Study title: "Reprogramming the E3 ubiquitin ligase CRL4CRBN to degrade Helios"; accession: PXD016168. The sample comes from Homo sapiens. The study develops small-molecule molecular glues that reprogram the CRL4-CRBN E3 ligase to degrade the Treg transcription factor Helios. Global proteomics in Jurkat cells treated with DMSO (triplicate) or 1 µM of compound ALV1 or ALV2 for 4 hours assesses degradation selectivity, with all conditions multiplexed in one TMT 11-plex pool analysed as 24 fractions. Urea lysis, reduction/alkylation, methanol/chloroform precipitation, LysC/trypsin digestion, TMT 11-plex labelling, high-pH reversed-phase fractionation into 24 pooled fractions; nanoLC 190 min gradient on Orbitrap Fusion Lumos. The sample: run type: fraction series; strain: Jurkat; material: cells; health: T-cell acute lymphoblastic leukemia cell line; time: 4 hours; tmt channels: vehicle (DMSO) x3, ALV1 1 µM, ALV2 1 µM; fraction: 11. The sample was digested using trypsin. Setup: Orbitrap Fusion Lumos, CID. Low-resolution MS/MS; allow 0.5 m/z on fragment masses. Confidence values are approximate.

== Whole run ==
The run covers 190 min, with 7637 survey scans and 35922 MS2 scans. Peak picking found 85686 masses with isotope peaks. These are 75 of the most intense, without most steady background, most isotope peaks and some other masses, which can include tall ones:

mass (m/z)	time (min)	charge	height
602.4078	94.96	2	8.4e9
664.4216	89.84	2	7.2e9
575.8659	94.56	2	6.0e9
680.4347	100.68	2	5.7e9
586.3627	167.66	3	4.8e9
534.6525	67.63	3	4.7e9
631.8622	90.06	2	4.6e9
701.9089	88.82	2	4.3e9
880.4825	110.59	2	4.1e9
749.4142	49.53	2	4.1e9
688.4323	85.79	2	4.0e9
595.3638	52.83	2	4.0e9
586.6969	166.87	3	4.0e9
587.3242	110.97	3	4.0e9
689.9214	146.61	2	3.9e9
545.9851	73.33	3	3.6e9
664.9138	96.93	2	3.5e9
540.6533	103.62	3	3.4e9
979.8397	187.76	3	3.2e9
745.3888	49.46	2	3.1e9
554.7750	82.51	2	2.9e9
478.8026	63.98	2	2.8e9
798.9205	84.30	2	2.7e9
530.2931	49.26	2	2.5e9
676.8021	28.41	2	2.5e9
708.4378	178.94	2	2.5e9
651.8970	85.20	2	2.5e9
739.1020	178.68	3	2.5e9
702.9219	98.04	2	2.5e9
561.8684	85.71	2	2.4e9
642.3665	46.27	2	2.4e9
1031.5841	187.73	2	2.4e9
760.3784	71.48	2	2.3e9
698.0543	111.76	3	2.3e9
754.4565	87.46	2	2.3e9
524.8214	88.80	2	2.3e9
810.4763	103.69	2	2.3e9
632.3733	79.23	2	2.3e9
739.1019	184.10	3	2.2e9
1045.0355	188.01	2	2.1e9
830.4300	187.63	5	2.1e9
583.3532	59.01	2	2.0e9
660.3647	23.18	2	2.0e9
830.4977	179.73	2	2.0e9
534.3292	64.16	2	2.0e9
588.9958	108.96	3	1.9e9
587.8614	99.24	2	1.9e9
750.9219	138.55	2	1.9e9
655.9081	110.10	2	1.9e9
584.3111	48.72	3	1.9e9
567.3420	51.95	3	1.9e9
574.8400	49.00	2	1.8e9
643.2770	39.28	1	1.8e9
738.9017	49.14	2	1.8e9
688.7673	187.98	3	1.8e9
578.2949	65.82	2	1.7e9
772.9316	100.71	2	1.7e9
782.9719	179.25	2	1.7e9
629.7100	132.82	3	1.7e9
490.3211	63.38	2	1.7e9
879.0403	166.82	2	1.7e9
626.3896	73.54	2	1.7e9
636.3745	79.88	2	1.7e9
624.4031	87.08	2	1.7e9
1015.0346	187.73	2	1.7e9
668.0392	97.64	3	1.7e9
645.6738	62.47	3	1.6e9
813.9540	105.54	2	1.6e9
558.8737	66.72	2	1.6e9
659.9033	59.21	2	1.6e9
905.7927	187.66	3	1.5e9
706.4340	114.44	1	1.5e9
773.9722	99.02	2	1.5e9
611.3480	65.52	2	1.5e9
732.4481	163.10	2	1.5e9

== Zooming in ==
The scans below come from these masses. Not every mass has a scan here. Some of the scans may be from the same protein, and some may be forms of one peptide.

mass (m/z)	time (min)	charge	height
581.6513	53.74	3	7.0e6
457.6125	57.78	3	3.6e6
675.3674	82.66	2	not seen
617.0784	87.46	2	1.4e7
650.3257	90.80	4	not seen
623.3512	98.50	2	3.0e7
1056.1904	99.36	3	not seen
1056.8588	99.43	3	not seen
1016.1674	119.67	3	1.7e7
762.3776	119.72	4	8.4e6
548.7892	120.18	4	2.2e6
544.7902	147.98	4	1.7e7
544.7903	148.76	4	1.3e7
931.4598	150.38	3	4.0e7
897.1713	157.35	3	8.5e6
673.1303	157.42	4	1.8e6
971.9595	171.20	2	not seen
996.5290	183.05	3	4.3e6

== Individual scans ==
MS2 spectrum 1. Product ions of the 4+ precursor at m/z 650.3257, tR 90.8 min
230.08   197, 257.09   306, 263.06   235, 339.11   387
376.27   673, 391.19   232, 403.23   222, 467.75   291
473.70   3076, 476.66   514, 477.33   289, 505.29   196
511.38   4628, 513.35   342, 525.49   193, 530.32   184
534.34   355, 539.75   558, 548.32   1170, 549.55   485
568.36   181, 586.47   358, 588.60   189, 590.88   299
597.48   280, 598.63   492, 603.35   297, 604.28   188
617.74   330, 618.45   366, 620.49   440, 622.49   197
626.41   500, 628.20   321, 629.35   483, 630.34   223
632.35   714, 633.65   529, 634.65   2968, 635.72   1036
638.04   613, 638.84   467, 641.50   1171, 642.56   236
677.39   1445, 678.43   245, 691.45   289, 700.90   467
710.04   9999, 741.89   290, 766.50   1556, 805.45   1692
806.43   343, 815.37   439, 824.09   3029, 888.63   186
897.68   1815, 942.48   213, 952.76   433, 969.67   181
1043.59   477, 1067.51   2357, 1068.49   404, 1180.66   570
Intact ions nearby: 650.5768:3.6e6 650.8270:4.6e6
Ranked matches:
- (tmt)-C(cam)SAEQFDLPQDHLWEHK(tmt) [almost certain, 99%]
Source protein: Histidine protein methyltransferase 1 homolog (METTL18, O95568)
Matched peaks: {"y1": 376.27, "y9+++": 473.70, "b2": 477.33, "y10+++": 511.38, "y2": 513.35, "b3": 548.32, "b8++": 590.88, "y7++": 597.48, "y13+++": 641.50, "b4": 677.39, "b4 isotope": 678.43, "y9++": 710.04, "y10++": 766.50, "b5": 805.45, "b5 isotope": 806.43, "y11++": 824.09, "y12++": 897.68, "b15++": 1043.59, "b7": 1067.51, "b7 isotope": 1068.49, "b8": 1180.66}

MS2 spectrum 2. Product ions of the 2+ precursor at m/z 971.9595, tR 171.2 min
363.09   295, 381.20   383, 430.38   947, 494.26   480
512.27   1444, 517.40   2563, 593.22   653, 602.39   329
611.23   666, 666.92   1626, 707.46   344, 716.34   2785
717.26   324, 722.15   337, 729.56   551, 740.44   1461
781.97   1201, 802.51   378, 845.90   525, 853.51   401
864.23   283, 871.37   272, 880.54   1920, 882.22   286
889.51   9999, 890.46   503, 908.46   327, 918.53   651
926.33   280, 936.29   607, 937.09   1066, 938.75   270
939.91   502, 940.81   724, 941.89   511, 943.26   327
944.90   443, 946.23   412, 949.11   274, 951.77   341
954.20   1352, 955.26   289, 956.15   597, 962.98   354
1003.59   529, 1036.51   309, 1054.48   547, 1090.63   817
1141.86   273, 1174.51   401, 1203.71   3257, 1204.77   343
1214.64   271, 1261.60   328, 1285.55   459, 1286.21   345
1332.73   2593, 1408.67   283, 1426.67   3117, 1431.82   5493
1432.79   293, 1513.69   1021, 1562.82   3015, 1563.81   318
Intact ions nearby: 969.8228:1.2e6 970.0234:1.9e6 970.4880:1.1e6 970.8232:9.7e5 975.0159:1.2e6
Ranked matches:
- (tmt)-SLSPDC(cam)GGSIEVMQSF [almost certain, 99%]
Source protein: WD repeat-containing protein 36 (WDR36, Q8NI36)
Matched peaks: {"y3": 381.20, "b2": 430.38, "y4-H2O": 494.26, "y4": 512.27, "b3": 517.40, "y5": 611.23, "b5": 729.56, "y6": 740.44, "y7": 853.51, "b6": 889.51, "b6 isotope": 890.46, "a7": 918.53, "b8": 1003.59, "y10-H2O": 1036.51, "y10": 1054.48, "b9": 1090.63, "b10": 1203.71, "b10 isotope": 1204.77, "y11": 1214.64, "b11": 1332.73, "y13-H2O": 1408.67, "y13": 1426.67, "b12": 1431.82, "b12 isotope": 1432.79, "y14": 1513.69, "b13": 1562.82, "b13 isotope": 1563.81}

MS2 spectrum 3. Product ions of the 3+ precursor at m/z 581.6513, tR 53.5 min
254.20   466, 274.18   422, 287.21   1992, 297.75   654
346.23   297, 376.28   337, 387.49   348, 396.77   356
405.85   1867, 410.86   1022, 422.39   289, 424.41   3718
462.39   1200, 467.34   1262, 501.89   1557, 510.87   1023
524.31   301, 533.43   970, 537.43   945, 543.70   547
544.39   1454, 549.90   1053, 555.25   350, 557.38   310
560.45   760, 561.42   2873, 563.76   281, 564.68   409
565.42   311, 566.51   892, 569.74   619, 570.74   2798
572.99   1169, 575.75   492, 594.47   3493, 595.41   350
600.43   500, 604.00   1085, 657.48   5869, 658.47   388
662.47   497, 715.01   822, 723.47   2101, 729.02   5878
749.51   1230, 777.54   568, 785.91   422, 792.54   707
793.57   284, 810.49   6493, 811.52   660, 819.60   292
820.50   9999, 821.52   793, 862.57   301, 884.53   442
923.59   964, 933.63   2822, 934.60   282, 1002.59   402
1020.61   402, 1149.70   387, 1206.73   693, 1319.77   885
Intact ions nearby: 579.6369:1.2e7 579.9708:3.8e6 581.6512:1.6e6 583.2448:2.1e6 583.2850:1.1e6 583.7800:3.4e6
Ranked matches: none found

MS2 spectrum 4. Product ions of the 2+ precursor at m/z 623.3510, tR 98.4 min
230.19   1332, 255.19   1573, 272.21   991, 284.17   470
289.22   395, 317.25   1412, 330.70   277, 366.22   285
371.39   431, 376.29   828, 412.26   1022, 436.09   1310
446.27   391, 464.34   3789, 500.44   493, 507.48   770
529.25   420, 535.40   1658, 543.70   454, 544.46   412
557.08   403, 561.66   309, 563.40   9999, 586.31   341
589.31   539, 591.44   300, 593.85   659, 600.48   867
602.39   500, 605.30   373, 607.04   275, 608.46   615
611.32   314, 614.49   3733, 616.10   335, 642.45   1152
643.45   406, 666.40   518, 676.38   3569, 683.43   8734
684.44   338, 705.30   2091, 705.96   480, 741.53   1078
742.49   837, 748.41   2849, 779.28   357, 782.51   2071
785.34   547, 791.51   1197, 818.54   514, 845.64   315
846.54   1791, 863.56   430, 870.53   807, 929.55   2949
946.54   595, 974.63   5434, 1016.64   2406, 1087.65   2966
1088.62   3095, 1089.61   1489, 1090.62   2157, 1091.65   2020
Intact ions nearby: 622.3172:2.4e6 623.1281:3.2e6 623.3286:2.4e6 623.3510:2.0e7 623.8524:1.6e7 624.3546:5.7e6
Ranked matches:
- (tmt)-SFVPWQPR [almost certain, 99%]
Source protein: DNA ligase 4 (LIG4, P49917)
Matched peaks: {"y2-NH3": 255.19, "y2": 272.21, "a1": 289.22, "b1": 317.25, "b2-H2O": 446.27, "b2": 464.34, "a3": 535.40, "b3": 563.40, "y4": 586.31, "prec-H2O++": 614.49, "b4-H2O": 642.45, "b4-H2O isotope": 643.45, "y5-NH3": 666.40, "y5": 683.43, "y5 isotope": 684.44, "y6": 782.51, "a5": 818.54, "b5": 846.54, "y7": 929.55, "b6": 974.63}

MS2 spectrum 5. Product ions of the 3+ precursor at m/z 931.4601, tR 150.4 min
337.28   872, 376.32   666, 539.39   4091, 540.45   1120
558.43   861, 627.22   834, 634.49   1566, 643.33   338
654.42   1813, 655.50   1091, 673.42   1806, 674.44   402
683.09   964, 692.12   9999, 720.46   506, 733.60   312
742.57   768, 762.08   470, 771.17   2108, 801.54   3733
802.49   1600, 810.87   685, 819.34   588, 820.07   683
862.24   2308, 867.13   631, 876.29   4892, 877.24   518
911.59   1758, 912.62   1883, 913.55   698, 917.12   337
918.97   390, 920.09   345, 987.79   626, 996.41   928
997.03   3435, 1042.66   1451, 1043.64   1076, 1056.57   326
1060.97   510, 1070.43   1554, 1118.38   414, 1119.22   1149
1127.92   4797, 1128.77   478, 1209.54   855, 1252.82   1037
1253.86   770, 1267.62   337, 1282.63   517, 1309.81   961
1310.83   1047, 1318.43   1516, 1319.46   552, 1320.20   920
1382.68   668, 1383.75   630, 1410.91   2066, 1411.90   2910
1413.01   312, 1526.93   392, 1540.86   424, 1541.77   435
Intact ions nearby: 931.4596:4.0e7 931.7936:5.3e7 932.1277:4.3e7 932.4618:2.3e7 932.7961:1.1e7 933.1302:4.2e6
Ranked matches:
- (tmt)-GRDDC(cam)GTFEDTGPLLQFDYK(tmt) [almost certain, 99%]
Source protein: Ribosomal RNA processing protein 1 homolog B (RRP1B, Q14684)
Matched peaks: {"b4++": 337.28, "y1": 376.32, "y2": 539.39, "y2 isotope": 540.45, "b3": 558.43, "y8++": 627.22, "b9++": 634.49, "y3": 654.42, "b4": 673.42, "b4 isotope": 674.44, "b10-H2O++": 683.09, "b10++": 692.12, "b11++": 742.57, "b12-H2O++": 762.08, "b12++": 771.17, "y4": 801.54, "y4 isotope": 802.49, "b14-H2O++": 867.13, "b14++": 876.29, "y5-H2O": 911.59, "y5-NH3": 912.62, "y5-NH3 isotope": 913.55, "b16++": 996.41, "y6": 1042.66, "y6 isotope": 1043.64, "b17++": 1070.43, "b18++": 1127.92, "b19++": 1209.54, "y8": 1252.82, "b9": 1267.62, "y9": 1309.81, "b10": 1382.68, "b10 isotope": 1383.75, "y10": 1410.91, "b12": 1540.86, "b12 isotope": 1541.77}

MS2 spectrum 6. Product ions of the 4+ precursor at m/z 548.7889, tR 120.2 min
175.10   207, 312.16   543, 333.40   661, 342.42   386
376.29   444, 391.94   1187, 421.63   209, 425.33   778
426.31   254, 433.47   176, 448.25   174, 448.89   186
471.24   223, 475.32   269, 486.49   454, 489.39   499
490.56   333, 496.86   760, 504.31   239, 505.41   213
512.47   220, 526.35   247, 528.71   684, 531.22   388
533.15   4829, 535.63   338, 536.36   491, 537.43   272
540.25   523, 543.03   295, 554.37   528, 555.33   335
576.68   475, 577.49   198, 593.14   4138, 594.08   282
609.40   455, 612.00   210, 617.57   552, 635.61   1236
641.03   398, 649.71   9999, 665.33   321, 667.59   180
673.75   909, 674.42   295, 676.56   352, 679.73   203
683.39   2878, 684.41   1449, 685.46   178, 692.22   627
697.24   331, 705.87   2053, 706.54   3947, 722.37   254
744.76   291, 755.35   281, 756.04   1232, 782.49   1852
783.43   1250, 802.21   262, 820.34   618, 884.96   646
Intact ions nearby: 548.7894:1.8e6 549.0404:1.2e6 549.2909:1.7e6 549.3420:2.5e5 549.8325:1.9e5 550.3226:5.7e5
Ranked matches:
- (tmt)-M(ox)NVDHEVNLLVEEIHR [almost certain, 99%]
Source protein: Costars family protein ABRACL (ABRACL, Q9P1F3)
Matched peaks: {"y1": 175.10, "y2": 312.16, "y6++": 391.94, "y3": 425.33, "y3 isotope": 426.31, "y4": 554.37, "b8++": 593.14, "b9++": 649.71, "b15+++": 673.75, "y5": 683.39, "y5 isotope": 684.41, "b10++": 705.87, "y6": 782.49}

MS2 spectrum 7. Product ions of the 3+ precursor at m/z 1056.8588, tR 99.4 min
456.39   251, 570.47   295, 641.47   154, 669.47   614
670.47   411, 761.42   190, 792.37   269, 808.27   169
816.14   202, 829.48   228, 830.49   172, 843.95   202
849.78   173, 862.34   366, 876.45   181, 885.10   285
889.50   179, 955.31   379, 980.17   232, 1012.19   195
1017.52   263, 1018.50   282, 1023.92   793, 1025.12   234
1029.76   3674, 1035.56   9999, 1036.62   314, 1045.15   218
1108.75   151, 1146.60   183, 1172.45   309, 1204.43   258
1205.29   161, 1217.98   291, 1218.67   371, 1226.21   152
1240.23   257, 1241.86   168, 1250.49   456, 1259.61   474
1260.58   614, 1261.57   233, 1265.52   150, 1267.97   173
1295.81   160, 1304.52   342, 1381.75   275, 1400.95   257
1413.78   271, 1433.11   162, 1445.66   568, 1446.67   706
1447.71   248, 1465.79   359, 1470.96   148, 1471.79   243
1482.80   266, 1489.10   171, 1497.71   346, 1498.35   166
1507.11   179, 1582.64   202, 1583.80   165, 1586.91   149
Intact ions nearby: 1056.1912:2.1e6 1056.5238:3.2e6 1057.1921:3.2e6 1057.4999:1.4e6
Ranked matches:
- (tmt)-ILNVPM(ox)SSQLAANHWNQQQAEQEER as its M+2 isotope [less likely, 30%]
- (tmt)-ILNVPM(ox)SSQLAAN(deam)HWNQQQAEQEER as its M+1 isotope [less likely, 15%]
- (tmt)-ILNVPM(ox)SSQLAANHWN(deam)QQQAEQEER as its M+1 isotope [less likely, 15%]
- (tmt)-ILNVPM(ox)SSQLAANHWNQQ(deam)QAEQEER as its M+1 isotope [less likely, 10%]
Source protein: Regulator of nonsense transcripts 2 (UPF2, Q9HAU5), if the peptide is right
Matched peaks for the first candidate: {"b2": 456.39, "b3": 570.47, "b4": 669.47, "y8": 1017.52, "y10": 1259.61, "b11-H2O": 1381.75, "y11": 1445.66, "y12": 1582.64, "y12 isotope": 1583.80}

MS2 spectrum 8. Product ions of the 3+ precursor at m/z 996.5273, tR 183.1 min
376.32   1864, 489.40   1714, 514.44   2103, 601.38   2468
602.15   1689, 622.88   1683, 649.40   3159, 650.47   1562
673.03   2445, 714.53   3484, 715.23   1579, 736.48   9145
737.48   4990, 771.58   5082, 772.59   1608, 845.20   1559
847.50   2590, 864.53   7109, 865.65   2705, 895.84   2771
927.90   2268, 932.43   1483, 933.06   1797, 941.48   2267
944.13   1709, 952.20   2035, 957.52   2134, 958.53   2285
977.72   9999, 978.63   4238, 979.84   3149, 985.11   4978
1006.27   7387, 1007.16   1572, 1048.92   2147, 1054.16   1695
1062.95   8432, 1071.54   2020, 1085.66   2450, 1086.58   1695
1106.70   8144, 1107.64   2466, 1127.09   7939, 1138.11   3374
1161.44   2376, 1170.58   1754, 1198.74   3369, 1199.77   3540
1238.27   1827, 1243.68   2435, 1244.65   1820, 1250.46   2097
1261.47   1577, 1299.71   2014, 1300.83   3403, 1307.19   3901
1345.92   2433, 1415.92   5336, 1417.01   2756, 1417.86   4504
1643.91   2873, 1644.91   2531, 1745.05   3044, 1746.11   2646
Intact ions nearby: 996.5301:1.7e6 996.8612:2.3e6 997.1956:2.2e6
Ranked matches:
- (tmt)-GNLSLGWQLTSQETHELQSC(cam)LK(tmt) [almost certain, 99%]
Source protein: Probable helicase senataxin (SETX, Q7Z333)
Matched peaks: {"y1": 376.32, "y2": 489.40, "b3": 514.44, "b4": 601.38, "y3": 649.40, "y3 isotope": 650.47, "y9++": 673.03, "b5": 714.53, "y4": 736.48, "y4 isotope": 737.48, "b6": 771.58, "b6 isotope": 772.59, "y12++": 845.20, "y5-NH3": 847.50, "y5": 864.53, "y5 isotope": 865.65, "b15++": 941.48, "y14++": 952.20, "b7": 957.52, "y6": 977.72, "y6 isotope": 978.63, "b16++": 1006.27, "b17++": 1062.95, "b8": 1085.66, "b8 isotope": 1086.58, "y7": 1106.70, "y7 isotope": 1107.64, "b19++": 1170.58, "b9": 1198.74, "y8": 1243.68, "y8 isotope": 1244.65, "b20++": 1250.46, "b10": 1299.71, "b13": 1643.91, "b13 isotope": 1644.91, "b14": 1745.05, "b14 isotope": 1746.11}

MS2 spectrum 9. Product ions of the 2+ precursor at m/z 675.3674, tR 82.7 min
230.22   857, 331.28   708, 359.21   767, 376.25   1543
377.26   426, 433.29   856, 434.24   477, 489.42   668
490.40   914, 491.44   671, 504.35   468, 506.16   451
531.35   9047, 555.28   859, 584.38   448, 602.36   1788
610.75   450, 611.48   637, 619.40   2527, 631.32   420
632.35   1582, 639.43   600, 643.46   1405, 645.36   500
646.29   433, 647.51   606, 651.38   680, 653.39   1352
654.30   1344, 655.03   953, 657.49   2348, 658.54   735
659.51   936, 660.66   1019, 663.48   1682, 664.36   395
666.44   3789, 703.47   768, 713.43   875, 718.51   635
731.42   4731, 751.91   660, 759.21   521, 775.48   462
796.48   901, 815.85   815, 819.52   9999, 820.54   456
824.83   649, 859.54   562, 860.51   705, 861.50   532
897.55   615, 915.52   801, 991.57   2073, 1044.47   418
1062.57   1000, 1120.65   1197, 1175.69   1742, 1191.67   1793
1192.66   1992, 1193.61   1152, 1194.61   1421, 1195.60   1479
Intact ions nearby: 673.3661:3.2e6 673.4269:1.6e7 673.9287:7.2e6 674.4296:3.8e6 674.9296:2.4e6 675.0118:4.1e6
Ranked matches:
- (tmt)-EGDTVPSFLR [almost certain, 99%]
Source protein: Rho GTPase-activating protein 9 (ARHGAP9, Q9BRR9)
Matched peaks: {"a1": 331.28, "b1": 359.21, "y4-H2O": 504.35, "b3": 531.35, "y5-NH3": 602.36, "y5": 619.40, "b4": 632.35, "prec-H2O++": 666.44, "a5": 703.47, "b5-H2O": 713.43, "y6": 718.51, "b5": 731.42, "y7": 819.52, "y7 isotope": 820.54, "b7-H2O": 897.55, "b7": 915.52, "y9": 991.57, "b8-H2O": 1044.47, "b8": 1062.57, "b9": 1175.69}

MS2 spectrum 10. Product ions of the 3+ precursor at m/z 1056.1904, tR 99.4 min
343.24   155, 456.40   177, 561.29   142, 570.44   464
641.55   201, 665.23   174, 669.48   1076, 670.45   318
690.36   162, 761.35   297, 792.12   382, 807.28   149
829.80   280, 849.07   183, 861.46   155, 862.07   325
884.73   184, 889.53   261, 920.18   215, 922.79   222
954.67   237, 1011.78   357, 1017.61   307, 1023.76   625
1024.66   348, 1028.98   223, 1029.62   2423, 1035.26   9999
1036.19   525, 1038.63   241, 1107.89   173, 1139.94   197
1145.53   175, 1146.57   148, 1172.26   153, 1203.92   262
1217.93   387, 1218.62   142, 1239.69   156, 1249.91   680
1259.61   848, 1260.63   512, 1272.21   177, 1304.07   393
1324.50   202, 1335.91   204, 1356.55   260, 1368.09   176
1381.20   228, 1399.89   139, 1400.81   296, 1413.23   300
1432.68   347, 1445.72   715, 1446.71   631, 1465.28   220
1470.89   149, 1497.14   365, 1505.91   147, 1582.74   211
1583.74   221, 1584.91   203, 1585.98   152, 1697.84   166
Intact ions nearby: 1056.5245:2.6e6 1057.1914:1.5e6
Ranked matches:
- (tmt)-ILNVPM(ox)SSQLAANHWNQQQAEQEER [almost certain, 99%]
Source protein: Regulator of nonsense transcripts 2 (UPF2, Q9HAU5)
Matched peaks: {"b2": 456.40, "y4": 561.29, "b3": 570.44, "a4": 641.55, "b4": 669.48, "b4 isotope": 670.45, "y5": 690.36, "y6": 761.35, "y12++": 792.12, "y7": 889.53, "y15++": 920.18, "b15++": 954.67, "b16++": 1011.78, "y8": 1017.61, "y9": 1145.53, "y9 isotope": 1146.57, "b19++": 1203.92, "y10": 1259.61, "y10 isotope": 1260.63, "y11": 1445.72, "y11 isotope": 1446.71, "b12": 1470.89, "y12": 1582.74, "y12 isotope": 1583.74, "b13": 1584.91, "b13 isotope": 1585.98}

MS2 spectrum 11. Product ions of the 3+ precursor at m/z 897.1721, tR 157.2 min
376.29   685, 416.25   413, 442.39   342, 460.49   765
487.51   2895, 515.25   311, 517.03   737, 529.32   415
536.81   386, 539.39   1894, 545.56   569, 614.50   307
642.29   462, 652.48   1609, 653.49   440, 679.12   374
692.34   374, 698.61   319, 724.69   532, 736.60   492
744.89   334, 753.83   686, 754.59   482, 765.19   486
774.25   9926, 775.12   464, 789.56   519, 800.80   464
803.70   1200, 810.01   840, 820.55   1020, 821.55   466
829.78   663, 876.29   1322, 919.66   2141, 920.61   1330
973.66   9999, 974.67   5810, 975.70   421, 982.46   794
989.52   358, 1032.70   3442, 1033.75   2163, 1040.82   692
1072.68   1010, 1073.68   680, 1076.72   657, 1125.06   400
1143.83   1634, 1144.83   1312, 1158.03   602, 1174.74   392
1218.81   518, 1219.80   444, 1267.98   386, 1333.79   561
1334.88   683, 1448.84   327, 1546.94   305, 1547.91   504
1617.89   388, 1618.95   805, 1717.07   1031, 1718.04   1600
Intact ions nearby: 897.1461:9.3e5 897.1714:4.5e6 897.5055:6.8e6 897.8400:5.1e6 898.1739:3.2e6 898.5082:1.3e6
Ranked matches:
- (tmt)-IVSYQVIGEDNVAVPSHLYK(tmt) [almost certain, 99%]
Source protein: Nuclease EXOG, mitochondrial (EXOG, Q9Y2C4)
Matched peaks: {"y1": 376.29, "b2": 442.39, "y6++": 487.51, "b3": 529.32, "y2": 539.39, "y3": 652.48, "y3 isotope": 653.49, "y10++": 679.12, "b4": 692.34, "b11++": 724.69, "y11++": 736.60, "b12++": 774.25, "y4": 789.56, "b5": 820.55, "b5 isotope": 821.55, "y13++": 829.78, "b6": 919.66, "b6 isotope": 920.61, "y6": 973.66, "y6 isotope": 974.67, "b7": 1032.70, "b7 isotope": 1033.75, "y7": 1072.68, "y7 isotope": 1073.68, "y8": 1143.83, "y8 isotope": 1144.83, "b9": 1218.81, "b9 isotope": 1219.80, "b10": 1333.79, "b12": 1546.94, "b13": 1617.89, "b14": 1717.07}

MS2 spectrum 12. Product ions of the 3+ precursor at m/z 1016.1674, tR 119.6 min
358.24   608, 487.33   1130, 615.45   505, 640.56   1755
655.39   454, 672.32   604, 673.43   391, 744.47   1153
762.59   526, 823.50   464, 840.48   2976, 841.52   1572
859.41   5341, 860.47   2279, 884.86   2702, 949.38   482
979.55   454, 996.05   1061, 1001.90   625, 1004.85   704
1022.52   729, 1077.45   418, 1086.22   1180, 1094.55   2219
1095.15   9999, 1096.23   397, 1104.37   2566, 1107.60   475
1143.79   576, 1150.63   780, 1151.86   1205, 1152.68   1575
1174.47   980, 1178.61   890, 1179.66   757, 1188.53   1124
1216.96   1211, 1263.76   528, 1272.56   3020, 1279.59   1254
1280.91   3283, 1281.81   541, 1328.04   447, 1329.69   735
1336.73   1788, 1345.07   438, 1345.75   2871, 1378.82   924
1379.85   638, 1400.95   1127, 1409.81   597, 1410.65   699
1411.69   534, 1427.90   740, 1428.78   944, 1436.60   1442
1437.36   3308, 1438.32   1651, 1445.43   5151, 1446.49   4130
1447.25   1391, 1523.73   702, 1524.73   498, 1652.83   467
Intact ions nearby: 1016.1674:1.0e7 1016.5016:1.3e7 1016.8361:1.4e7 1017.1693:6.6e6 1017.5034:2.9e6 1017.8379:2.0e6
Ranked matches:
- (tmt)-QEQEDYQEMLQSLAQRPAPANTNR [almost certain, 99%]
Source protein: Regulator of nonsense transcripts 2 (UPF2, Q9HAU5)
Matched peaks: {"b1": 358.24, "b2": 487.33, "b3": 615.45, "b8++": 640.56, "y6": 672.32, "b4": 744.47, "y8-NH3": 823.50, "y8": 840.48, "y8 isotope": 841.52, "b5": 859.41, "b5 isotope": 860.47, "y16++": 884.86, "y17++": 949.38, "y9-NH3": 979.55, "b6": 1022.52, "y19++": 1094.55, "b16++": 1104.37, "y10-NH3": 1107.60, "b7": 1150.63, "y11-NH3": 1178.61, "y11-NH3 isotope": 1179.66, "b18++": 1188.53, "y21++": 1216.96, "b20++": 1272.56, "b8": 1279.59, "y22++": 1280.91, "y23++": 1345.07, "y13-NH3": 1378.82, "b9": 1410.65, "b9 isotope": 1411.69, "b23-H2O++": 1427.90, "b23++": 1436.60}

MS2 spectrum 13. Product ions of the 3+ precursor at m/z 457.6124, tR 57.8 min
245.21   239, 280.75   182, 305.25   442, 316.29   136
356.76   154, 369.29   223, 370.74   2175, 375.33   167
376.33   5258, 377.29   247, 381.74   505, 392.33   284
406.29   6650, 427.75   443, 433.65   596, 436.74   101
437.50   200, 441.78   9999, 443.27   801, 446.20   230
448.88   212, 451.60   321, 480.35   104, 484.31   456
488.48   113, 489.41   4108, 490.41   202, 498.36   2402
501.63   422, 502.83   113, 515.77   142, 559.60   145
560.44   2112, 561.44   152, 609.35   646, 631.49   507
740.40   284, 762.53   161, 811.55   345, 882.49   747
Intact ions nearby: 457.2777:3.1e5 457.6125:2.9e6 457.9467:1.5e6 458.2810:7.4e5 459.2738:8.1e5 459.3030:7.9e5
Ranked matches:
- (tmt)-HIEMAALK(tmt) [almost certain, 99%]
Source protein: Probable helicase senataxin (SETX, Q7Z333)
Matched peaks: {"y2++": 245.21, "b3++": 305.25, "b4++": 370.74, "y1": 376.33, "y1 isotope": 377.29, "y5++": 381.74, "b5++": 406.29, "b6++": 441.78, "b2": 480.35, "y2": 489.41, "y2 isotope": 490.41, "b7++": 498.36, "y3": 560.44, "y3 isotope": 561.44, "b3": 609.35, "y4": 631.49, "b4": 740.40, "y5": 762.53, "b5": 811.55, "b6": 882.49}

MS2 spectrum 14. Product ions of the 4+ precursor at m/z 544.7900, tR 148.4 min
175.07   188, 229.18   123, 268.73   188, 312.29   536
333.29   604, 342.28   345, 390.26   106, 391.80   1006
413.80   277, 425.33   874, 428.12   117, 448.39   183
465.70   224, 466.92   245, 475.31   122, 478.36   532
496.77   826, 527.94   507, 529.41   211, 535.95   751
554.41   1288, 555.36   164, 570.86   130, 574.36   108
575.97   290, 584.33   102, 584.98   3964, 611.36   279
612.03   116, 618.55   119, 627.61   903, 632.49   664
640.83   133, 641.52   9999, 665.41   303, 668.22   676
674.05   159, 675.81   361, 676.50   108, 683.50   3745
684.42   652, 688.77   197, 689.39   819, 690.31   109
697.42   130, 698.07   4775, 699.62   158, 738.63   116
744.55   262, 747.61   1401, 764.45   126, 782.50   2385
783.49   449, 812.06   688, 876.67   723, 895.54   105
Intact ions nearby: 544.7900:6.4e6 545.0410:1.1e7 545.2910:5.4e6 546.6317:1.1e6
Relative to scan 6, this peptide measures about 16.00 Da lighter. The peaks in common include scan 6's y2, y3, y4, y5, y6 and y6++. Moved by the same mass, divided by the ion's charge: scan 6's b8++ to 584.98, b9++ to 641.52, b10++ to 698.07.
Ranked matches:
- (tmt)-MNVDHEVNLLVEEIHR [almost certain, 99%]
Source protein: Costars family protein ABRACL (ABRACL, Q9P1F3)
Matched peaks: {"y2": 312.29, "a1": 333.29, "y5++": 342.28, "y6++": 391.80, "b5++": 413.80, "y3": 425.33, "b6++": 478.36, "y12+++": 496.77, "b7++": 527.94, "y4": 554.41, "y4 isotope": 555.36, "b8-H2O++": 575.97, "b8++": 584.98, "y10++": 611.36, "b9-H2O++": 632.49, "b9++": 641.52, "y5-H2O": 665.41, "y5": 683.50, "y5 isotope": 684.42, "b4": 689.39, "b4 isotope": 690.31, "b10++": 698.07, "y12++": 744.55, "b11++": 747.61, "y6": 782.50, "y6 isotope": 783.49, "b12++": 812.06, "b13++": 876.67}

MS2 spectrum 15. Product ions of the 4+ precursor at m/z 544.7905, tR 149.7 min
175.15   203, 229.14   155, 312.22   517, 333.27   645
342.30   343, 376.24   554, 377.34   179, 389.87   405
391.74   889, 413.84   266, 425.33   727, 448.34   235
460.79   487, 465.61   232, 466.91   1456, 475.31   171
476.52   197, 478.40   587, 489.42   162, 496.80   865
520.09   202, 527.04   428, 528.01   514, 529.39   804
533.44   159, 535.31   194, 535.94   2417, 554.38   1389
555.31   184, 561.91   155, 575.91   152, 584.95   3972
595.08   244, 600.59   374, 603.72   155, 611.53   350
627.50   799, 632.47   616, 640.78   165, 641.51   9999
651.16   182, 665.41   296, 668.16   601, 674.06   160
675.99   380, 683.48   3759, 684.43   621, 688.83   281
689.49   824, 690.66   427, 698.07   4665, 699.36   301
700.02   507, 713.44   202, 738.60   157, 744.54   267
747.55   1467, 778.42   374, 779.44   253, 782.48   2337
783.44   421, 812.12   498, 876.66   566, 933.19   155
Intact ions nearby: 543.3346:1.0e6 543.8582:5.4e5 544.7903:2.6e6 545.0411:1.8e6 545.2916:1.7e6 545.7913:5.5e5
Same precursor as scan 14. Recurring here: that scan's y3, y4, y5, y5++, y6, y6++, y10++ and y12++.
Ranked matches:
- (tmt)-MNVDHEVNLLVEEIHR [almost certain, 99%]
Source protein: Costars family protein ABRACL (ABRACL, Q9P1F3)
Matched peaks: {"y1": 175.15, "y2": 312.22, "a1": 333.27, "y5++": 342.30, "y6++": 391.74, "b5++": 413.84, "y3": 425.33, "y7++": 448.34, "b2": 475.31, "b6++": 478.40, "y13-H2O+++ or y13-NH3+++": 529.39, "y4": 554.38, "y4 isotope": 555.31, "b8++": 584.95, "y10++": 611.53, "b9++": 641.51, "y5-H2O": 665.41, "y11++": 675.99, "y5": 683.48, "y5 isotope": 684.43, "b4": 689.49, "b4 isotope": 690.66, "b10++": 698.07, "y12++": 744.54, "b11++": 747.55, "y6": 782.48, "y6 isotope": 783.44, "b12++": 812.12, "b13++": 876.66}

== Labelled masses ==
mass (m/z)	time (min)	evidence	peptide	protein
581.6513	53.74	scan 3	unknown	-
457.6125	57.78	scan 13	(tmt)-HIEMAALK(tmt)	SETX
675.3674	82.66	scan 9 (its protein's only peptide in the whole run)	(tmt)-EGDTVPSFLR	ARHGAP9 (rests on one peptide)
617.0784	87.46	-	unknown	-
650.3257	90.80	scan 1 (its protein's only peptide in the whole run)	(tmt)-C(cam)SAEQFDLPQDHLWEHK(tmt)	METTL18 (rests on one peptide)
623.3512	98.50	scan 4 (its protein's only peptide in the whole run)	(tmt)-SFVPWQPR	LIG4 (rests on one peptide)
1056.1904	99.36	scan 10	(tmt)-ILNVPM(ox)SSQLAANHWNQQQAEQEER	UPF2
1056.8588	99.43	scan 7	(tmt)-ILNVPM(ox)SSQLAANHWNQQQAEQEER as its M+2 isotope (only a guess)	UPF2, if the peptide is right
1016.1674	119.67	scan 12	(tmt)-QEQEDYQEMLQSLAQRPAPANTNR	UPF2
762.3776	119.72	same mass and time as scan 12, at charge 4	(tmt)-QEQEDYQEMLQSLAQRPAPANTNR	UPF2
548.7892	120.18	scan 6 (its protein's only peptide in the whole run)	(tmt)-M(ox)NVDHEVNLLVEEIHR	ABRACL (rests on one peptide)
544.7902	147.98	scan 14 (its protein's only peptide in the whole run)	(tmt)-MNVDHEVNLLVEEIHR	ABRACL (rests on one peptide)
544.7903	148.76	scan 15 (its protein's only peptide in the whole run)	(tmt)-MNVDHEVNLLVEEIHR	ABRACL (rests on one peptide)
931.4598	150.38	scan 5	(tmt)-GRDDC(cam)GTFEDTGPLLQFDYK(tmt)	RRP1B
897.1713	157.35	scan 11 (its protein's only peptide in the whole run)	(tmt)-IVSYQVIGEDNVAVPSHLYK(tmt)	EXOG (rests on one peptide)
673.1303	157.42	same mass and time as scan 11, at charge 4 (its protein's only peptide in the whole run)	(tmt)-IVSYQVIGEDNVAVPSHLYK(tmt)	EXOG (rests on one peptide)
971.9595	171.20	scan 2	(tmt)-SLSPDC(cam)GGSIEVMQSF	WDR36
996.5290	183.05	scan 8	(tmt)-GNLSLGWQLTSQETHELQSC(cam)LK(tmt)	SETX

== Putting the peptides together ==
- Scans 8 and 13: 2 peptides of Probable helicase senataxin (SETX, Q7Z333). These scans cover residues 568-589 and 1474-1481 of its 2677 residues.
- Scans 10 and 12: 2 peptides of Regulator of nonsense transcripts 2 (UPF2, Q9HAU5). These scans cover residues 1185-1209 and 1223-1246 of its 1272 residues. Scan 7 may belong here too.